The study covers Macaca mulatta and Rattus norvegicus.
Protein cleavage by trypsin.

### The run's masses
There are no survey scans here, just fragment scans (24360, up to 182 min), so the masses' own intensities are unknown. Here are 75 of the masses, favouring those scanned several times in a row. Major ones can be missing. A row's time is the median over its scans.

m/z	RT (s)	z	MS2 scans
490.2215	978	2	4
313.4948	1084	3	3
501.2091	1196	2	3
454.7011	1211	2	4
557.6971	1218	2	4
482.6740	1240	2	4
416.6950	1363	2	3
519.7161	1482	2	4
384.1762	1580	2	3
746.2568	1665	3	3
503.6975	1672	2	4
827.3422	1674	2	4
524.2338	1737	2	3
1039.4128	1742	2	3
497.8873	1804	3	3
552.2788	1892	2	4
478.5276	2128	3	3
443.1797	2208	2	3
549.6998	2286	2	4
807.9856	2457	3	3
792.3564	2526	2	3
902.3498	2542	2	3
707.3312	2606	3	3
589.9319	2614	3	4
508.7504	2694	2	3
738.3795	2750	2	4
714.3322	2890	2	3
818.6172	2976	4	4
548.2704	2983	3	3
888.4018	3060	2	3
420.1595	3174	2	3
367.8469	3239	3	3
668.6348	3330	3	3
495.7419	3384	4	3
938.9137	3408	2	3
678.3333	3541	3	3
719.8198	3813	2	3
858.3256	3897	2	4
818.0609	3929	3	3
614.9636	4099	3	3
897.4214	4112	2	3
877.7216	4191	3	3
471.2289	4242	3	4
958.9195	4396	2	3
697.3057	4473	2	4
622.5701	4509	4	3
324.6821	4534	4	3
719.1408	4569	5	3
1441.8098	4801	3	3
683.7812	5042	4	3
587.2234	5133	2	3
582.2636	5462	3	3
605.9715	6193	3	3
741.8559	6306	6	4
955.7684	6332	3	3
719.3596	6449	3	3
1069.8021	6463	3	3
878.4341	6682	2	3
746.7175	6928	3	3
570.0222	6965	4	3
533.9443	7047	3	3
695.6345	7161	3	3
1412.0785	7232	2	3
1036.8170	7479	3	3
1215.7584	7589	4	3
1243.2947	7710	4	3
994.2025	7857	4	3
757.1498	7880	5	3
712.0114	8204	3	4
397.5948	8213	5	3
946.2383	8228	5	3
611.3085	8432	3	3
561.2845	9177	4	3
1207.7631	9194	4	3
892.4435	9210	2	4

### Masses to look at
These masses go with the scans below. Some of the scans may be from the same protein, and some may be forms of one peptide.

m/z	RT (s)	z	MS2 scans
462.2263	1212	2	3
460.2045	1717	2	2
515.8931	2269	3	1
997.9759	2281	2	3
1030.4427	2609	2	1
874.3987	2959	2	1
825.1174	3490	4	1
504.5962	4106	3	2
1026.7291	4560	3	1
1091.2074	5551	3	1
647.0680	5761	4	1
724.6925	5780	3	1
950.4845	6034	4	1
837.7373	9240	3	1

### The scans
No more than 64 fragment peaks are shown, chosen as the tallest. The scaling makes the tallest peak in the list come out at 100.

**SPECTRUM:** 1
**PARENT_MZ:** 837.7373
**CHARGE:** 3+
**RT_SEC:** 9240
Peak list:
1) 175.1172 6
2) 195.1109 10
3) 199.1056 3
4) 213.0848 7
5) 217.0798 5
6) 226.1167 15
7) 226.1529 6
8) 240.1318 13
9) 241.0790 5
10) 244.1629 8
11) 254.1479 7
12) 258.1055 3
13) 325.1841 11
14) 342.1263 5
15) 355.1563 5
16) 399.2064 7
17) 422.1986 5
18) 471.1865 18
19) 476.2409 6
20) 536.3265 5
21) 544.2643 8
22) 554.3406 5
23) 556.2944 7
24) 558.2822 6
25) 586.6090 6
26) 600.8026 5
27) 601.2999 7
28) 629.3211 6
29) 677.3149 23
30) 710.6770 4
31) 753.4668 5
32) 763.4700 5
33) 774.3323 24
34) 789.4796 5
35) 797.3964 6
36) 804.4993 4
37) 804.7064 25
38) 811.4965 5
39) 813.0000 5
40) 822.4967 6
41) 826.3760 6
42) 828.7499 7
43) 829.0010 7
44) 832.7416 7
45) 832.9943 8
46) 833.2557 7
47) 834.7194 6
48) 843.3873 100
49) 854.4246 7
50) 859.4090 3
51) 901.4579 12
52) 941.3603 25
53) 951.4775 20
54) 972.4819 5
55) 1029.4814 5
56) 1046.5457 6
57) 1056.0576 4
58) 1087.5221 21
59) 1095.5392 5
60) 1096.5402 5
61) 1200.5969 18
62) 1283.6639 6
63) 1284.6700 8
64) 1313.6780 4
Best candidate: TGNTLEKDLDLLASVPS(ph)PSSSGSR
Confidence: fairly high, 90%
Source protein: Small ArfGAP2 (SMAP2, G7MGA8)
Explained peaks: 175.1172: y1 | 422.1986: y9-98^2 | 471.1865: y9^2 | 544.2643: b10^2 | 600.8026: b11^2 | 601.2999: b11^2+i | 677.3149: y7 | 843.3873: y9-98 | 859.4090: b8 | 941.3603: y9 | 972.4819: b9 | 1029.4814: y11-98 | 1087.5221: b10 | 1200.5969: b11 | 1313.6780: b12

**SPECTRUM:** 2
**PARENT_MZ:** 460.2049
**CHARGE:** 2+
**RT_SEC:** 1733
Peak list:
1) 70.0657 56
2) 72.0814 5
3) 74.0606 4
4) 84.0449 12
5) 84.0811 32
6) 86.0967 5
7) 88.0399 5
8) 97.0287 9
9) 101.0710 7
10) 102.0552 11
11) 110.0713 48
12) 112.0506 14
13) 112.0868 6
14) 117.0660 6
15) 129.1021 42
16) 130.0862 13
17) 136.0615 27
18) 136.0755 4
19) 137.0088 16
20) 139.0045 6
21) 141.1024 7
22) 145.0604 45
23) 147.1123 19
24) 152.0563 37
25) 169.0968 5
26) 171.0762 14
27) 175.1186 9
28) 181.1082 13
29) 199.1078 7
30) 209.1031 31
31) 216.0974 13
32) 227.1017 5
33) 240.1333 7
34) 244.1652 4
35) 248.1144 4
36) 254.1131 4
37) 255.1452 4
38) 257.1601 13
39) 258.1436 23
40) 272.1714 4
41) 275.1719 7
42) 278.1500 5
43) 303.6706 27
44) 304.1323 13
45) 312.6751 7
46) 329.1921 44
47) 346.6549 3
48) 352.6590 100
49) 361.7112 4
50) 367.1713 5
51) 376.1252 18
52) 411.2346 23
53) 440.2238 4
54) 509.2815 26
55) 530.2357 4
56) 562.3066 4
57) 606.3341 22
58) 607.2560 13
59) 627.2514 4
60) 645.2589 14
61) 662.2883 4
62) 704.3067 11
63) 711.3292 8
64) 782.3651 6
Best candidate: SGAPPT(ph)PGR
Confidence: high, 99%
Source protein: Cell death-inducing p53-target protein 1 (CDIP1, F6YK81)
Explained peaks: 70.0657: immonium P | 112.0868: immonium R-17 | 117.0660: a2 | 145.0604: b2 | 175.1186: y1 | 216.0974: b3 | 255.1452: y5-98^2 | 303.6706: y6-98^2 | 304.1323: y5^2 | 329.1921: y3 | 352.6590: y6^2 | 376.1252: internal PPT(ph) | 509.2815: y5-98 | 606.3341: y6-98 | 607.2560: y5 | 704.3067: y6
Probable co-eluting peptide: HAGTYDQK (2+, m/z 460.22): 147.1123: y1 | 209.1031: b2 | 275.1719: y2 | 367.1713: b4 | 530.2357: b5 | 645.2589: b6 | 711.3292: y6 | 782.3651: y7

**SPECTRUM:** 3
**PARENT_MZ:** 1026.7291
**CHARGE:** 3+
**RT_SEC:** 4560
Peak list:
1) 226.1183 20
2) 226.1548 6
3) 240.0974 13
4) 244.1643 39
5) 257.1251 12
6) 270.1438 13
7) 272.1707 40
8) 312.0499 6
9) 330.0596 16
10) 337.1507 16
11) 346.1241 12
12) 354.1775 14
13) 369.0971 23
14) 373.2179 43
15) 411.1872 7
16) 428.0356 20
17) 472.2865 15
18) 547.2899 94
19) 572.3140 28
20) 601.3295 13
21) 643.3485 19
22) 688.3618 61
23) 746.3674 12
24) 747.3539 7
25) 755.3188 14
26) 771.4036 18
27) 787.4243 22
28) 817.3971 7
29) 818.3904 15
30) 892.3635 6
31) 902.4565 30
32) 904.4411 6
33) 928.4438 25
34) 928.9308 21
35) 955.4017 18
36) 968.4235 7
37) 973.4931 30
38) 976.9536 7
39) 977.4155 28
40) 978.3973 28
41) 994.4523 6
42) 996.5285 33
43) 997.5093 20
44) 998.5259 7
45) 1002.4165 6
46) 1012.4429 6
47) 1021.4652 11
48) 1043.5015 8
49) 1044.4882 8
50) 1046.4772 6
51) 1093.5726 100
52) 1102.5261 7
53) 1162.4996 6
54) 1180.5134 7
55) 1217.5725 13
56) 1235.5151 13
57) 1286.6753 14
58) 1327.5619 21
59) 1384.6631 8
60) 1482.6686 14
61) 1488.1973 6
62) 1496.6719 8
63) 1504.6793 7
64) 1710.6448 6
Best candidate: unidentified

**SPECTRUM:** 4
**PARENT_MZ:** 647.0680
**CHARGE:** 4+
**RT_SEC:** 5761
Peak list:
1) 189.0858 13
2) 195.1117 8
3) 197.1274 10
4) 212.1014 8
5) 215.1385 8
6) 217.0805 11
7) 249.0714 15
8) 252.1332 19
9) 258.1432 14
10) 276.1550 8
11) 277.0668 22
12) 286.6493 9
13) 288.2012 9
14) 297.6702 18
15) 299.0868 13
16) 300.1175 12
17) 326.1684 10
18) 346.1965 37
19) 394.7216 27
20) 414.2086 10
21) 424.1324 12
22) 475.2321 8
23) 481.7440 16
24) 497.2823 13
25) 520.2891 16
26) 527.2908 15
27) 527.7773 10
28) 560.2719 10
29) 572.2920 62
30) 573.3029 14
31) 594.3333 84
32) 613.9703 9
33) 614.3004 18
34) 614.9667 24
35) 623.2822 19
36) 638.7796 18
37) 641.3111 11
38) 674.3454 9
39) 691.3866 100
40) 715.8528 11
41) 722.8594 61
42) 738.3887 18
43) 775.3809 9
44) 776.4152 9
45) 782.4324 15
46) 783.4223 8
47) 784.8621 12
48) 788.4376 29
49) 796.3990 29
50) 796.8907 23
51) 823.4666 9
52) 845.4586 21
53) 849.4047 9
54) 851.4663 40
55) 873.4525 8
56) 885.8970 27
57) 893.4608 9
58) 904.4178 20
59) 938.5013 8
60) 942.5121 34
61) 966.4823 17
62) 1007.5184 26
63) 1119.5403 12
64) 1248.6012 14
Best candidate: AADRLPNLSS(ph)PSAEGPPGPPPGPAPR
Confidence: fairly high, 85%
Next best: AADRLPNLSSPS(ph)AEGPPGPPPGPAPR - very low, 10%
Source protein: Target of myb1 membrane trafficking protein (TOM1, F6QK45)
Explained peaks, taking the likeliest candidate: 195.1117: internal PP | 212.1014: internal PN | 252.1332: internal GPP | 297.6702: y6^2 | 346.1965: y7^2 | 394.7216: y8^2 | 414.2086: b4 | 497.2823: y5 | 520.2891: y11^2 | 527.2908: b5 | 594.3333: y6 | 691.3866: y7 | 738.3887: b7 | 775.3809: y17-98^2 | 788.4376: y8 | 845.4586: y9 | 851.4663: b8 | 938.5013: b9 | 942.5121: y10 | 1007.5184: b10-98 | 1248.6012: y25-18^2

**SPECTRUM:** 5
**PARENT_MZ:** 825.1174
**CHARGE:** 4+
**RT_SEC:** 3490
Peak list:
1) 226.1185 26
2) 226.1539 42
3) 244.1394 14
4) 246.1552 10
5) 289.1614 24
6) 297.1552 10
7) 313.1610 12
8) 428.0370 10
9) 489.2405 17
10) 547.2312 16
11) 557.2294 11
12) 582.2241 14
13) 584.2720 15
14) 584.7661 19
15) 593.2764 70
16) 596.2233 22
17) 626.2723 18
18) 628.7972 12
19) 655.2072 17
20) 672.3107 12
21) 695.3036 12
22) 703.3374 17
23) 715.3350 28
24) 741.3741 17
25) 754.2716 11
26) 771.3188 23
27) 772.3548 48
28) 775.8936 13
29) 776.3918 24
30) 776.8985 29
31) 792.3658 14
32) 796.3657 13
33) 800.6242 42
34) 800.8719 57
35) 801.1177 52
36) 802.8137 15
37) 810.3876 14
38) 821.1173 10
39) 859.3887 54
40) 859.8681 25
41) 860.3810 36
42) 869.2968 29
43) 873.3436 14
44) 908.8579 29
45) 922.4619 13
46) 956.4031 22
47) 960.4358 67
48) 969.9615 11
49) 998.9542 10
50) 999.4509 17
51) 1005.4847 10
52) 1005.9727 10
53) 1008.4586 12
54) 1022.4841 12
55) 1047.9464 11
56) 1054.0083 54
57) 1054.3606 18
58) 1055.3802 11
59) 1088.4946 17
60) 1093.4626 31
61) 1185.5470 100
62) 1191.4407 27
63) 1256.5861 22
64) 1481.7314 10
Best candidate: RSS(ph)EDVDGQHPAQEEAPKAPQTSGPEAENR
Confidence: medium, 75%
Next best: RS(ph)SEDVDGQHPAQEEAPKAPQTSGPEAENR - very low, 20%
Source protein: RCSD domain containing 1 (RCSD1, A0A1D5R8U2)
Explained peaks, taking the likeliest candidate: 226.1185: internal PQ | 226.1539: internal PK | 244.1394: b2 | 289.1614: y2 | 297.1552: internal PAQ | 313.1610: b3-98 | 489.2405: y4 | 547.2312: b10-98^2 | 557.2294: b5-98 | 584.2720: y11-18^2 | 584.7661: y11-17^2 | 593.2764: y11^2 | 596.2233: b10^2 | 626.2723: internal PAQEEA | 628.7972: y12^2 | 655.2072: b5 | 695.3036: b13-98^2 | 715.3350: y6 | 741.3741: y14^2 | 754.2716: b6 | 771.3188: b7-98 | 772.3548: y7 | 800.6242: precursor-98^4 | 800.8719: precursor-98^4+i | 801.1177: precursor-98^4+2i | 810.3876: y23^3 | 859.3887: y8 | 859.8681: b16-98^2 | 869.2968: b7 | 873.3436: b15^2 | 908.8579: b16^2 | 956.4031: b9-98 | 960.4358: y9 | 969.9615: y18^2 | 1005.4847: y19^2 | 1047.9464: b19-18^2 | 1054.0083: y20^2 | 1088.4946: y10 | 1093.4626: b10-98 | 1185.5470: y11 | 1191.4407: b10 | 1256.5861: y12 | 1481.7314: y14

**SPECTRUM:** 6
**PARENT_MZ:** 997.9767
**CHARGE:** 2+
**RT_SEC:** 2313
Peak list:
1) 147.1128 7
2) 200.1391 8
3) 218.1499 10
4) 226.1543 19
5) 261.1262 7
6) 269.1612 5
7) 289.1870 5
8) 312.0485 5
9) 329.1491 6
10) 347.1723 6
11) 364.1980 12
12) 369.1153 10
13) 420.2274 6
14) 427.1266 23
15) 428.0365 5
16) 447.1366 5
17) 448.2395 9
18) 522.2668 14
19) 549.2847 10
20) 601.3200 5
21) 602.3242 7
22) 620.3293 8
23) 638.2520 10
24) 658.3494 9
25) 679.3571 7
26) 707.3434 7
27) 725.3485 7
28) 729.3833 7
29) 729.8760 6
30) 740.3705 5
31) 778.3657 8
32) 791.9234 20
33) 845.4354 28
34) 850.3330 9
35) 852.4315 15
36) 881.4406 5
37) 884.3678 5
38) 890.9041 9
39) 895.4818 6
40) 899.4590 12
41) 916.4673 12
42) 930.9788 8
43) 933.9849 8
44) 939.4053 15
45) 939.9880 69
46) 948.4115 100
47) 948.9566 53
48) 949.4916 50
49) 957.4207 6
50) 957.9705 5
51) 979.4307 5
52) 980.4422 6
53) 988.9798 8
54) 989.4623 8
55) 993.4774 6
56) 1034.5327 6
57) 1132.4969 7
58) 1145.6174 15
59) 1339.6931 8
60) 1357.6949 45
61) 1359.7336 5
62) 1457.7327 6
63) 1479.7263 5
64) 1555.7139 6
Best candidate: S(ph)ASSPKPDTKAPQATTEAK
Confidence: low, 50%
Next best: SASS(ph)PKPDTKAPQATTEAK - low, 45%; SAS(ph)SPKPDTKAPQATTEAK - very low, 5%
Source protein: BM88 antigen (EGK_05829, A0A8J8Y4J7)
Explained peaks, taking the likeliest candidate: 147.1128: y1 | 200.1391: y2-18 | 218.1499: y2 | 448.2395: y4 | 549.2847: y5 | 620.3293: y6 | 638.2520: b6 | 679.3571: y13^2 | 791.9234: y15^2 | 845.4354: y8 | 850.3330: b8 | 916.4673: y9 | 989.4623: precursor-17^2 | 1132.4969: b11-18 | 1145.6174: y11 | 1339.6931: y13-18 | 1357.6949: y13

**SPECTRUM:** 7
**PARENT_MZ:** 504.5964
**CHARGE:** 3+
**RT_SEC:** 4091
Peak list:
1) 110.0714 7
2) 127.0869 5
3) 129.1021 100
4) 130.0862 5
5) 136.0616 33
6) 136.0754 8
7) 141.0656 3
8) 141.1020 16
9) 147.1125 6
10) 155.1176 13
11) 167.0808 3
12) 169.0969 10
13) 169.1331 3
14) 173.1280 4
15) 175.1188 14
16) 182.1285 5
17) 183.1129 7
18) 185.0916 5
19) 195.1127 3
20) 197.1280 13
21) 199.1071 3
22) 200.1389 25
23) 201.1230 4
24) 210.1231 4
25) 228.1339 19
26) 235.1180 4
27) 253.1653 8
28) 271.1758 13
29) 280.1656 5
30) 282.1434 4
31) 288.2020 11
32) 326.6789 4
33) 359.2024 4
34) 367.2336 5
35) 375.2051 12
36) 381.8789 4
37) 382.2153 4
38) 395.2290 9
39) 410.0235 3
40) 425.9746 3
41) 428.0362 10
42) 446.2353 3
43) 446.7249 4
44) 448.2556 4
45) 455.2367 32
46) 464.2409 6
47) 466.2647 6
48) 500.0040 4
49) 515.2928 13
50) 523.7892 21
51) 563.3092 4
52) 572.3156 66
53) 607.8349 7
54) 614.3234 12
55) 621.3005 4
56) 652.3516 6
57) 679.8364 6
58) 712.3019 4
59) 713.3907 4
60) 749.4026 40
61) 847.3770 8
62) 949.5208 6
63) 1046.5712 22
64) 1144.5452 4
Best candidate: AKAPPSLPHS(ph)ASLR
Confidence: low, 60%
Next best: AKAPPSLPHSAS(ph)LR - very low, 35%
Source protein: Ras GTPase-activating protein nGAP (EGK_01996, A0A8J8XTF0)
Explained peaks, taking the likeliest candidate: 110.0714: immonium H | 127.0869: b3-18^2 | 141.1020: internal AP-28 | 167.0808: internal PS-18 | 169.0969: internal AP | 173.1280: internal SL-28 | 175.1188: y1 | 182.1285: b2-18 | 183.1129: b2-17 | 185.0916: internal PS | 195.1127: internal PP | 200.1389: b2 | 201.1230: internal SL | 235.1180: internal PH | 253.1653: b3-18 | 271.1758: b3 | 282.1434: internal PPS | 288.2020: y2 | 326.6789: y6-98^2 | 375.2051: y7-98^2 | 395.2290: internal PPSL | 448.2556: b5-17 | 515.2928: y5-98 | 523.7892: y10-98^2 | 572.3156: y11-98^2 | 607.8349: y12-98^2 | 621.3005: y11^2 | 652.3516: y6-98 | 749.4026: y7-98 | 847.3770: y7 | 949.5208: y9-98 | 1046.5712: y10-98 | 1144.5452: y10

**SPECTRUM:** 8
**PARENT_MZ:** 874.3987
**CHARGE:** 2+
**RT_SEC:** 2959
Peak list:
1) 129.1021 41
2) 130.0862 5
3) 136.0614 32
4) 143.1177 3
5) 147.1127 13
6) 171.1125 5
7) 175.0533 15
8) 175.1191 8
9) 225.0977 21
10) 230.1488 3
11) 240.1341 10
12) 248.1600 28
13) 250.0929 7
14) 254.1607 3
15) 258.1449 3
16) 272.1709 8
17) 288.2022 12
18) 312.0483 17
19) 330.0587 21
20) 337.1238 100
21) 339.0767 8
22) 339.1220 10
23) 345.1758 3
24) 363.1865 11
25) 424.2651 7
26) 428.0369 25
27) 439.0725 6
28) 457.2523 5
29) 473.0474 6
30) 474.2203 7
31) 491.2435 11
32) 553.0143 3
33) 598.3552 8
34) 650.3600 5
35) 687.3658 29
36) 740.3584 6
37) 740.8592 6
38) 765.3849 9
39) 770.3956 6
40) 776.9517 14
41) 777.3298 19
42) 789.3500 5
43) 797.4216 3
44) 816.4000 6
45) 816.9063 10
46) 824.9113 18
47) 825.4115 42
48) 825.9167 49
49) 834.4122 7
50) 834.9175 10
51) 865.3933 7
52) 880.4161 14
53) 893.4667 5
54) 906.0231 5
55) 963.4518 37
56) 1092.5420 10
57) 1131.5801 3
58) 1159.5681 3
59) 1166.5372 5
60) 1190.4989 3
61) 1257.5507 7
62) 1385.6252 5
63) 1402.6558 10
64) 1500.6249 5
Best candidate: AVPRPEDDT(ph)PVQDTK
Confidence: high, 99%
Source protein: RCSD domain containing 1 (RCSD1, A0A1D5R8U2)
Explained peaks: 129.1021: y1-18 | 130.0862: y1-17 | 143.1177: a2 | 147.1127: y1 | 171.1125: b2 | 230.1488: y2-18 | 248.1600: y2 | 345.1758: y3-18 | 363.1865: y3 | 424.2651: b4 | 474.2203: y4-17 | 491.2435: y4 | 650.3600: b6 | 687.3658: y6 | 740.3584: y13-98^2 | 740.8592: y13-98^2+i | 765.3849: b7 | 770.3956: y7-98 | 789.3500: y13^2 | 825.4115: precursor-98^2 | 825.9167: precursor-98^2+i | 865.3933: precursor-18^2 | 880.4161: b8 | 963.4518: b9-98 | 1159.5681: b11-98 | 1257.5507: b11 | 1402.6558: b13-98 | 1500.6249: b13

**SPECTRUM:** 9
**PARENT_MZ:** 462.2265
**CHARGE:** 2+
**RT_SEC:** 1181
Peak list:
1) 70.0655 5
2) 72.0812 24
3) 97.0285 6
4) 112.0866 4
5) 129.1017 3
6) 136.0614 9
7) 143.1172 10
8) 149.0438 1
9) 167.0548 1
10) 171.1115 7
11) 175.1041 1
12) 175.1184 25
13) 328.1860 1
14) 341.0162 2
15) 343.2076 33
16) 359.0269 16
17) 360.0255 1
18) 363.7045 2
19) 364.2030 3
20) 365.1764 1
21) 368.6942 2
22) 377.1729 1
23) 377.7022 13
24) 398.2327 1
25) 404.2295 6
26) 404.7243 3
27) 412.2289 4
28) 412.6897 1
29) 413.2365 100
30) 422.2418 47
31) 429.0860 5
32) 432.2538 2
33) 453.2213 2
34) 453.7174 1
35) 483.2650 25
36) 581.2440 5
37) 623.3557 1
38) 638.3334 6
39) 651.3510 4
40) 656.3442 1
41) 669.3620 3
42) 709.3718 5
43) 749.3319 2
Best candidate: RSVT(ph)GAPR
Confidence: low, 40%
Next best: RS(ph)VTGAPR - very low, 20%; VAS(ph)RSPAR - very low, 10%
Source protein: Protein phosphatase, Mg2+/Mn2+ dependent 1J (PPM1J, A0A1D5RAK5), if the peptide is right
Explained peaks, taking the likeliest candidate: 70.0655: immonium P | 72.0812: immonium V | 112.0866: immonium R-17 | 175.1184: y1 | 343.2076: b3 | 413.2365: precursor-98^2 | 453.2213: precursor-18^2 | 453.7174: precursor-17^2 | 483.2650: b5-98 | 581.2440: b5 | 651.3510: b7-98 | 669.3620: y7-98 | 749.3319: b7

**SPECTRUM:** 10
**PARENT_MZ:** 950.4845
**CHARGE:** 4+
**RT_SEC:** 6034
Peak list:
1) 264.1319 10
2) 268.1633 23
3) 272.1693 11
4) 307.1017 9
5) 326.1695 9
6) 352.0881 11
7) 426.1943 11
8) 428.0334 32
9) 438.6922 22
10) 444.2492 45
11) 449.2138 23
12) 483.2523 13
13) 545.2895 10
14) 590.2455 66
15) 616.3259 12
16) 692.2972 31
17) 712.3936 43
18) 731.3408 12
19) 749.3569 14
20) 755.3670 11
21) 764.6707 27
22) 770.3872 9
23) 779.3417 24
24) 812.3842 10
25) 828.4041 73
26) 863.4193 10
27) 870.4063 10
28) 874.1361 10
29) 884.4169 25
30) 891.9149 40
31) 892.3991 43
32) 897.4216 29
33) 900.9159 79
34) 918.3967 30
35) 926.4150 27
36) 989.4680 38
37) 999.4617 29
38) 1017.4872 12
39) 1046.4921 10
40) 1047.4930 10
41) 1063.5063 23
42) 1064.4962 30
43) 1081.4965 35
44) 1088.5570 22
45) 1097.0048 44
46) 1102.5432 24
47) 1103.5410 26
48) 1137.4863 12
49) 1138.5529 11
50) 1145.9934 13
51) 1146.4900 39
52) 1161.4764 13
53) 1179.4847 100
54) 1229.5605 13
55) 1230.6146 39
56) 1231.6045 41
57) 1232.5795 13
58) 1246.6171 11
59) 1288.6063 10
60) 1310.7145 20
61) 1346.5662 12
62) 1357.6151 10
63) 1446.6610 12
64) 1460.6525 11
Best candidate: KTPAKADPALLNNHSNLKPAPTAPAVPSS(ph)PDATPEAK selected as M+2
Confidence: low, 55%
Source protein: BM88 antigen (EGK_05829, A0A8J8Y4J7), if the peptide is right
Explained peaks: 268.1633: internal PAV | 352.0881: internal PSS(ph) | 449.2138: y9-98^2 | 483.2523: internal PAKAD | 545.2895: y5 | 590.2455: y11^2 | 616.3259: y6 | 712.3936: b7 | 828.4041: y8 | 897.4216: y9-98 | 1161.4764: y11-18 | 1179.4847: y11

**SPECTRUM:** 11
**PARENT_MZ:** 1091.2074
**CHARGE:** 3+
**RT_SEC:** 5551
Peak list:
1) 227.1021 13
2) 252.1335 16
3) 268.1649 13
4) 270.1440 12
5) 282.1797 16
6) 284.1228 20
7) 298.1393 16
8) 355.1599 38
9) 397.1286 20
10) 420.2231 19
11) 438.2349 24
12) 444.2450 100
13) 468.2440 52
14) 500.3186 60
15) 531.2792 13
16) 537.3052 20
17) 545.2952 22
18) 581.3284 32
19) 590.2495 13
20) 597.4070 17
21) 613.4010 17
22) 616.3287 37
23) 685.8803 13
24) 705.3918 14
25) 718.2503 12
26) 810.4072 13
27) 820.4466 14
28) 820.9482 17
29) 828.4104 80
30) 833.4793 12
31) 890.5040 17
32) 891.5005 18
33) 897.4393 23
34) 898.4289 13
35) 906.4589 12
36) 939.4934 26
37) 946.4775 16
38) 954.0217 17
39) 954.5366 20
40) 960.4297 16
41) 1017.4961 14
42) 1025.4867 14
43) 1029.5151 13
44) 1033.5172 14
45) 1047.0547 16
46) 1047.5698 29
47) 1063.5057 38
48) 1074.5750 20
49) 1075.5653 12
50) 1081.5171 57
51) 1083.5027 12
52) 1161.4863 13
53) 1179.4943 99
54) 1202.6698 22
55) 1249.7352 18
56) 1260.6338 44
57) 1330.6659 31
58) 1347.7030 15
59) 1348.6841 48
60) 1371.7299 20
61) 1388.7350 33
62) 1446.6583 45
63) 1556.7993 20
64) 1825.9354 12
Best candidate: ADPALLNNHSNLKPAPTAPAVPSS(ph)PDATPEAK
Confidence: fairly high, 95%
Source protein: BM88 antigen (EGK_05829, A0A8J8Y4J7)
Explained peaks: 227.1021: internal PE | 252.1335: internal APT-18 | 268.1649: internal PAV | 270.1440: internal APT | 282.1797: internal PAL | 284.1228: b3 | 298.1393: internal PEA | 355.1599: b4 | 438.2349: internal PAPTA | 444.2450: y4 | 468.2440: b5 | 537.3052: internal PTAPAV | 545.2952: y5 | 581.3284: b6 | 590.2495: y11^2 | 616.3287: y6 | 810.4072: y8-18 | 828.4104: y8 | 897.4393: y9-98 | 946.4775: b9 | 1033.5172: b10 | 1047.0547: b21^2 | 1081.5171: y11-98 | 1161.4863: y11-18 | 1179.4943: y11 | 1260.6338: b12 | 1348.6841: y14-98 | 1388.7350: b13 | 1446.6583: y14 | 1556.7993: b15 | 1825.9354: b18

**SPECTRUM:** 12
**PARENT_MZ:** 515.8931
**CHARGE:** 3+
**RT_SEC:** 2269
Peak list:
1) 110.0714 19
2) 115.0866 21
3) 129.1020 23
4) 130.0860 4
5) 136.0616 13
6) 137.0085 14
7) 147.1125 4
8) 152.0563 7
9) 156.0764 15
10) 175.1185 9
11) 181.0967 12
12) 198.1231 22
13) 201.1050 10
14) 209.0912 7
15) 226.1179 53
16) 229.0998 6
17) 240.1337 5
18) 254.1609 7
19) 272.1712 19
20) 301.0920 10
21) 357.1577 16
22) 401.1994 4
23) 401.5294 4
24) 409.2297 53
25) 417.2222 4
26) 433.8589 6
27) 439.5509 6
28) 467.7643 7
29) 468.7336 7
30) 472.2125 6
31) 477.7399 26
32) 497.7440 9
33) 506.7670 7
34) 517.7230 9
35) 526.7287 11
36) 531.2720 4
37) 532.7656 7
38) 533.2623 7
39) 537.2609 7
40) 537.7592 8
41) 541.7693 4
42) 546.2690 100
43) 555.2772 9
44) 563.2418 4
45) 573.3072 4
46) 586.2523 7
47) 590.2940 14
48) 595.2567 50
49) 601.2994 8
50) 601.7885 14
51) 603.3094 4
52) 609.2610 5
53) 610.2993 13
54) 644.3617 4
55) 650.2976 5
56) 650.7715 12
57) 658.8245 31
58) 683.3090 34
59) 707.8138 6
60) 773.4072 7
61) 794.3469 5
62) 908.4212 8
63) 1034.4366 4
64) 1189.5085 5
Best candidate: MPQPSSGRES(ph)PRH
Confidence: fairly high, 90%
Source protein: NADH dehydrogenase [ubiquinone] flavoprotein 3, mitochondrial isoform a (NDUFV3, H9FUU3)
Explained peaks: 110.0714: immonium H | 156.0764: y1 | 198.1231: internal PQ-28 | 201.1050: a2 | 226.1179: internal PQ | 229.0998: b2 | 254.1609: internal PR | 357.1577: b3 | 409.2297: y3 | 472.2125: y12^3 | 497.7440: y9-98^2 | 546.2690: y10-98^2 | 586.2523: y10-18^2 | 595.2567: y10^2 | 610.2993: y11-98^2 | 650.7715: y11-17^2 | 658.8245: y12-98^2 | 707.8138: y12^2 | 1189.5085: y10

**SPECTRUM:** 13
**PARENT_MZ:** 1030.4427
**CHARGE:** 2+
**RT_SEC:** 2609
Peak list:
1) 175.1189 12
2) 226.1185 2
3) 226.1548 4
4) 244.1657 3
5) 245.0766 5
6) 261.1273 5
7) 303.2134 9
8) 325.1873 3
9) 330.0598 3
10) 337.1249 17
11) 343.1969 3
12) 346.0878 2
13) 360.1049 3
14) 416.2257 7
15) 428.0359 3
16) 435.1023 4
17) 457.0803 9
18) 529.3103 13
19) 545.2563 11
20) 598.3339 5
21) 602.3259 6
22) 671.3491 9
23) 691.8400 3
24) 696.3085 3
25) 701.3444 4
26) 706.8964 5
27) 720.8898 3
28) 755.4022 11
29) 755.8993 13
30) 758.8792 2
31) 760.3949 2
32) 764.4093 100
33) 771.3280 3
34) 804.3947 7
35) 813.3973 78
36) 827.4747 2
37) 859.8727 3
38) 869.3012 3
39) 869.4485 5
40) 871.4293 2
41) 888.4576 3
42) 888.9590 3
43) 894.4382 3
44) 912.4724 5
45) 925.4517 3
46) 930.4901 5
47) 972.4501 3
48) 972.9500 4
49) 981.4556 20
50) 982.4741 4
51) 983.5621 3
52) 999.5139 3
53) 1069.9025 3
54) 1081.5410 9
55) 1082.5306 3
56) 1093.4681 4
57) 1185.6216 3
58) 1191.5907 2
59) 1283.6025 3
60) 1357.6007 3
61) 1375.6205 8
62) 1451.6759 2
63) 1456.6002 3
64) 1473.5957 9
Best candidate: RS(ph)SEDVDGQHPAQEEAPK
Confidence: low, 50%
Next best: RSS(ph)EDVDGQHPAQEEAPK - very low, 5%
Source protein: RCSD domain containing 1 (RCSD1, A0A1D5R8U2), if the peptide is right
Explained peaks, taking the likeliest candidate: 226.1548: y2-18 | 244.1657: y2 | 701.3444: y6 | 771.3280: b7-98 | 859.8727: b16-98^2 | 869.3012: b7 | 869.4485: y8 | 981.4556: precursor-98^2 | 1093.4681: b10-98 | 1191.5907: y11

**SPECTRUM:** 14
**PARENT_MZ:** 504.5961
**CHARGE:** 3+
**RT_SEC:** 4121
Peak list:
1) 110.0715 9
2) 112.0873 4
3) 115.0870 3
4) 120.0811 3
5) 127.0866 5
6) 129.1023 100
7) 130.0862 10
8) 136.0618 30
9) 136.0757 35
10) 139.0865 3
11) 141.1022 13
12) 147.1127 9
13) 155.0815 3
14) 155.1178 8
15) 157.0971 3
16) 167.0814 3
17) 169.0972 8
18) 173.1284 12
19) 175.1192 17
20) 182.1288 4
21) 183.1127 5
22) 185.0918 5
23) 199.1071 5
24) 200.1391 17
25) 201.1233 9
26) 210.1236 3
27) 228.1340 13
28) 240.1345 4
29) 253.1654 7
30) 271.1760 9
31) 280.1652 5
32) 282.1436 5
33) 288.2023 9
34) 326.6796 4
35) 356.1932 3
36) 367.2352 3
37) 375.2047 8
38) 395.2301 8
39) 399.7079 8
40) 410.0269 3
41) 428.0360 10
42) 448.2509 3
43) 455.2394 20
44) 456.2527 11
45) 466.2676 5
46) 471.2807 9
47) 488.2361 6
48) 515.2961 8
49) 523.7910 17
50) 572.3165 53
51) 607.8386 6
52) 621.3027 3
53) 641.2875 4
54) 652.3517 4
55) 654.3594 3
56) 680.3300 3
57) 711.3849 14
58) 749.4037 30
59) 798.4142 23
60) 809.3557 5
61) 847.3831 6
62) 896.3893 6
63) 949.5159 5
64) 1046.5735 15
Best candidate: AKAPPSLPHS(ph)ASLR
Confidence: medium, 65%
Next best: AKAPPSLPHSAS(ph)LR - very low, 35%
Source protein: Ras GTPase-activating protein nGAP (EGK_01996, A0A8J8XTF0)
Explained peaks, taking the likeliest candidate: 110.0715: immonium H | 112.0873: immonium R-17 | 127.0866: b3-18^2 | 175.1192: y1 | 182.1288: b2-18 | 183.1127: b2-17 | 200.1391: b2 | 253.1654: b3-18 | 271.1760: b3 | 282.1436: internal PPS | 288.2023: y2 | 326.6796: y6-98^2 | 375.2047: y7-98^2 | 395.2301: internal PPSL | 448.2509: b5-17 | 515.2961: y5-98 | 523.7910: y10-98^2 | 572.3165: y11-98^2 | 607.8386: y12-98^2 | 621.3027: y11^2 | 652.3517: y6-98 | 749.4037: y7-98 | 847.3831: y7 | 949.5159: y9-98 | 1046.5735: y10-98

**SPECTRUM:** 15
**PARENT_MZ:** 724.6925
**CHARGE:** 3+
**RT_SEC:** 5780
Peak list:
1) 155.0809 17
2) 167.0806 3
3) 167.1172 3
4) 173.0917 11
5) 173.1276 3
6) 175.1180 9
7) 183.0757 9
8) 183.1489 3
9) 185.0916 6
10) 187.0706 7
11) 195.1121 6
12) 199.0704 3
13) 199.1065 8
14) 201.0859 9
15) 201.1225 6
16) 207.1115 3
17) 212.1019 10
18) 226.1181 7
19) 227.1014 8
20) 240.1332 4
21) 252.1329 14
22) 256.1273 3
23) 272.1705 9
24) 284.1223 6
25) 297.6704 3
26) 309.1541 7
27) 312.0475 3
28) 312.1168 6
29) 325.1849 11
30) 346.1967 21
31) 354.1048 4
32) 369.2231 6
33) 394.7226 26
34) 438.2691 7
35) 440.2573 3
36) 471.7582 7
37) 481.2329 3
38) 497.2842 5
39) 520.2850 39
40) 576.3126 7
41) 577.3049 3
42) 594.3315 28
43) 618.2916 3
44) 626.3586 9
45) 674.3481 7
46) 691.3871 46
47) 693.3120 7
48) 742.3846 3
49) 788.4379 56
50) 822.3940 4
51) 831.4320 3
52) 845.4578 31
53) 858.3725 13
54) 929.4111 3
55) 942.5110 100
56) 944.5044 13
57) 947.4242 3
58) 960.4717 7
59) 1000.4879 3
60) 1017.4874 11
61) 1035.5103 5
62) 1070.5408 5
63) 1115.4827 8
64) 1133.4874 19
Compared with scan 4, this peptide measures about 413.19 Da lighter. The peaks in common include that scan's y6^2, y7, y7^2, y8, y8^2, y9, y10 and y11^2. Shifted by that mass: that scan's b8 to 438.2691 (b4 here).
Best candidate: LPNLSS(ph)PSAEGPPGPPPGPAPR
Confidence: medium, 65%
Next best: LPNLS(ph)SPSAEGPPGPPPGPAPR - very low, 20%
Source protein: Target of myb1 membrane trafficking protein (TOM1, F6QK45)
Explained peaks, taking the likeliest candidate: 155.0809: internal GP | 167.0806: internal PS-18 | 167.1172: internal PP-28 | 173.0917: internal AE-28 | 173.1276: internal LS-28 | 175.1180: y1 | 183.0757: internal AE-18 | 183.1489: a2 | 185.0916: internal PS | 187.0706: internal EG | 195.1121: internal PP | 201.0859: internal AE | 201.1225: internal LS | 212.1019: internal PN | 226.1181: internal GPA | 252.1329: internal GPP | 256.1273: internal PSA | 272.1705: y2 | 284.1223: internal EGP | 297.6704: y6^2 | 309.1541: internal GPPG | 325.1849: b3 | 346.1967: y7^2 | 394.7226: y8^2 | 438.2691: b4 | 440.2573: y4 | 471.7582: y10^2 | 497.2842: y5 | 520.2850: y11^2 | 577.3049: y6-17 | 594.3315: y6 | 691.3871: y7 | 788.4379: y8 | 845.4578: y9 | 858.3725: b8-18 | 929.4111: b9-18 | 942.5110: y10 | 947.4242: b9 | 1035.5103: b11-98 | 1133.4874: b11

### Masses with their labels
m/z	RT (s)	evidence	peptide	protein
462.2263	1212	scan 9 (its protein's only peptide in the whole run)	RSVT(ph)GAPR (only a guess)	PPM1J, if the peptide is right (rests on one peptide)
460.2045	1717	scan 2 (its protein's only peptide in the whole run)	SGAPPT(ph)PGR	CDIP1 (rests on one peptide)
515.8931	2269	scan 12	MPQPSSGRES(ph)PRH	NDUFV3
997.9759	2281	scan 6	S(ph)ASSPKPDTKAPQATTEAK (site uncertain)	BM88 antigen (A0A8J8Y4J7)
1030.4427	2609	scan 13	RS(ph)SEDVDGQHPAQEEAPK (uncertain)	RCSD1, if the peptide is right
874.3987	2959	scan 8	AVPRPEDDT(ph)PVQDTK	RCSD1
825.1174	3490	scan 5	RSS(ph)EDVDGQHPAQEEAPKAPQTSGPEAENR (site uncertain)	RCSD1
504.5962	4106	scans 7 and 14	AKAPPSLPHS(ph)ASLR (site uncertain)	Ras GTPase-activating protein nGAP (A0A8J8XTF0)
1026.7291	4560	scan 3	unassigned	-
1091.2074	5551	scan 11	ADPALLNNHSNLKPAPTAPAVPSS(ph)PDATPEAK	BM88 antigen (A0A8J8Y4J7)
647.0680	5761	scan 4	AADRLPNLSS(ph)PSAEGPPGPPPGPAPR (site uncertain)	TOM1
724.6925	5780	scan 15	LPNLSS(ph)PSAEGPPGPPPGPAPR (site uncertain)	TOM1
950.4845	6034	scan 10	KTPAKADPALLNNHSNLKPAPTAPAVPSS(ph)PDATPEAK selected as M+2 (uncertain)	BM88 antigen (A0A8J8Y4J7), if the peptide is right
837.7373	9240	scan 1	TGNTLEKDLDLLASVPS(ph)PSSSGSR	SMAP2

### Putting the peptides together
- Scans 4 and 15: 2 peptides of Target of myb1 membrane trafficking protein (TOM1, F6QK45). These scans cover residues 504-529 of its 543 residues.
- Scans 5 and 8: 2 peptides of RCSD domain containing 1 (RCSD1, A0A1D5R8U2). These scans cover residues 266-295 and 401-415 of its 416 residues. Scan 13 may belong here too.
- Scans 6 and 11: 2 peptides of BM88 antigen (EGK_05829, A0A8J8Y4J7). These scans cover residues 7-25 and 67-98 of its 152 residues. Scan 10 may belong here too.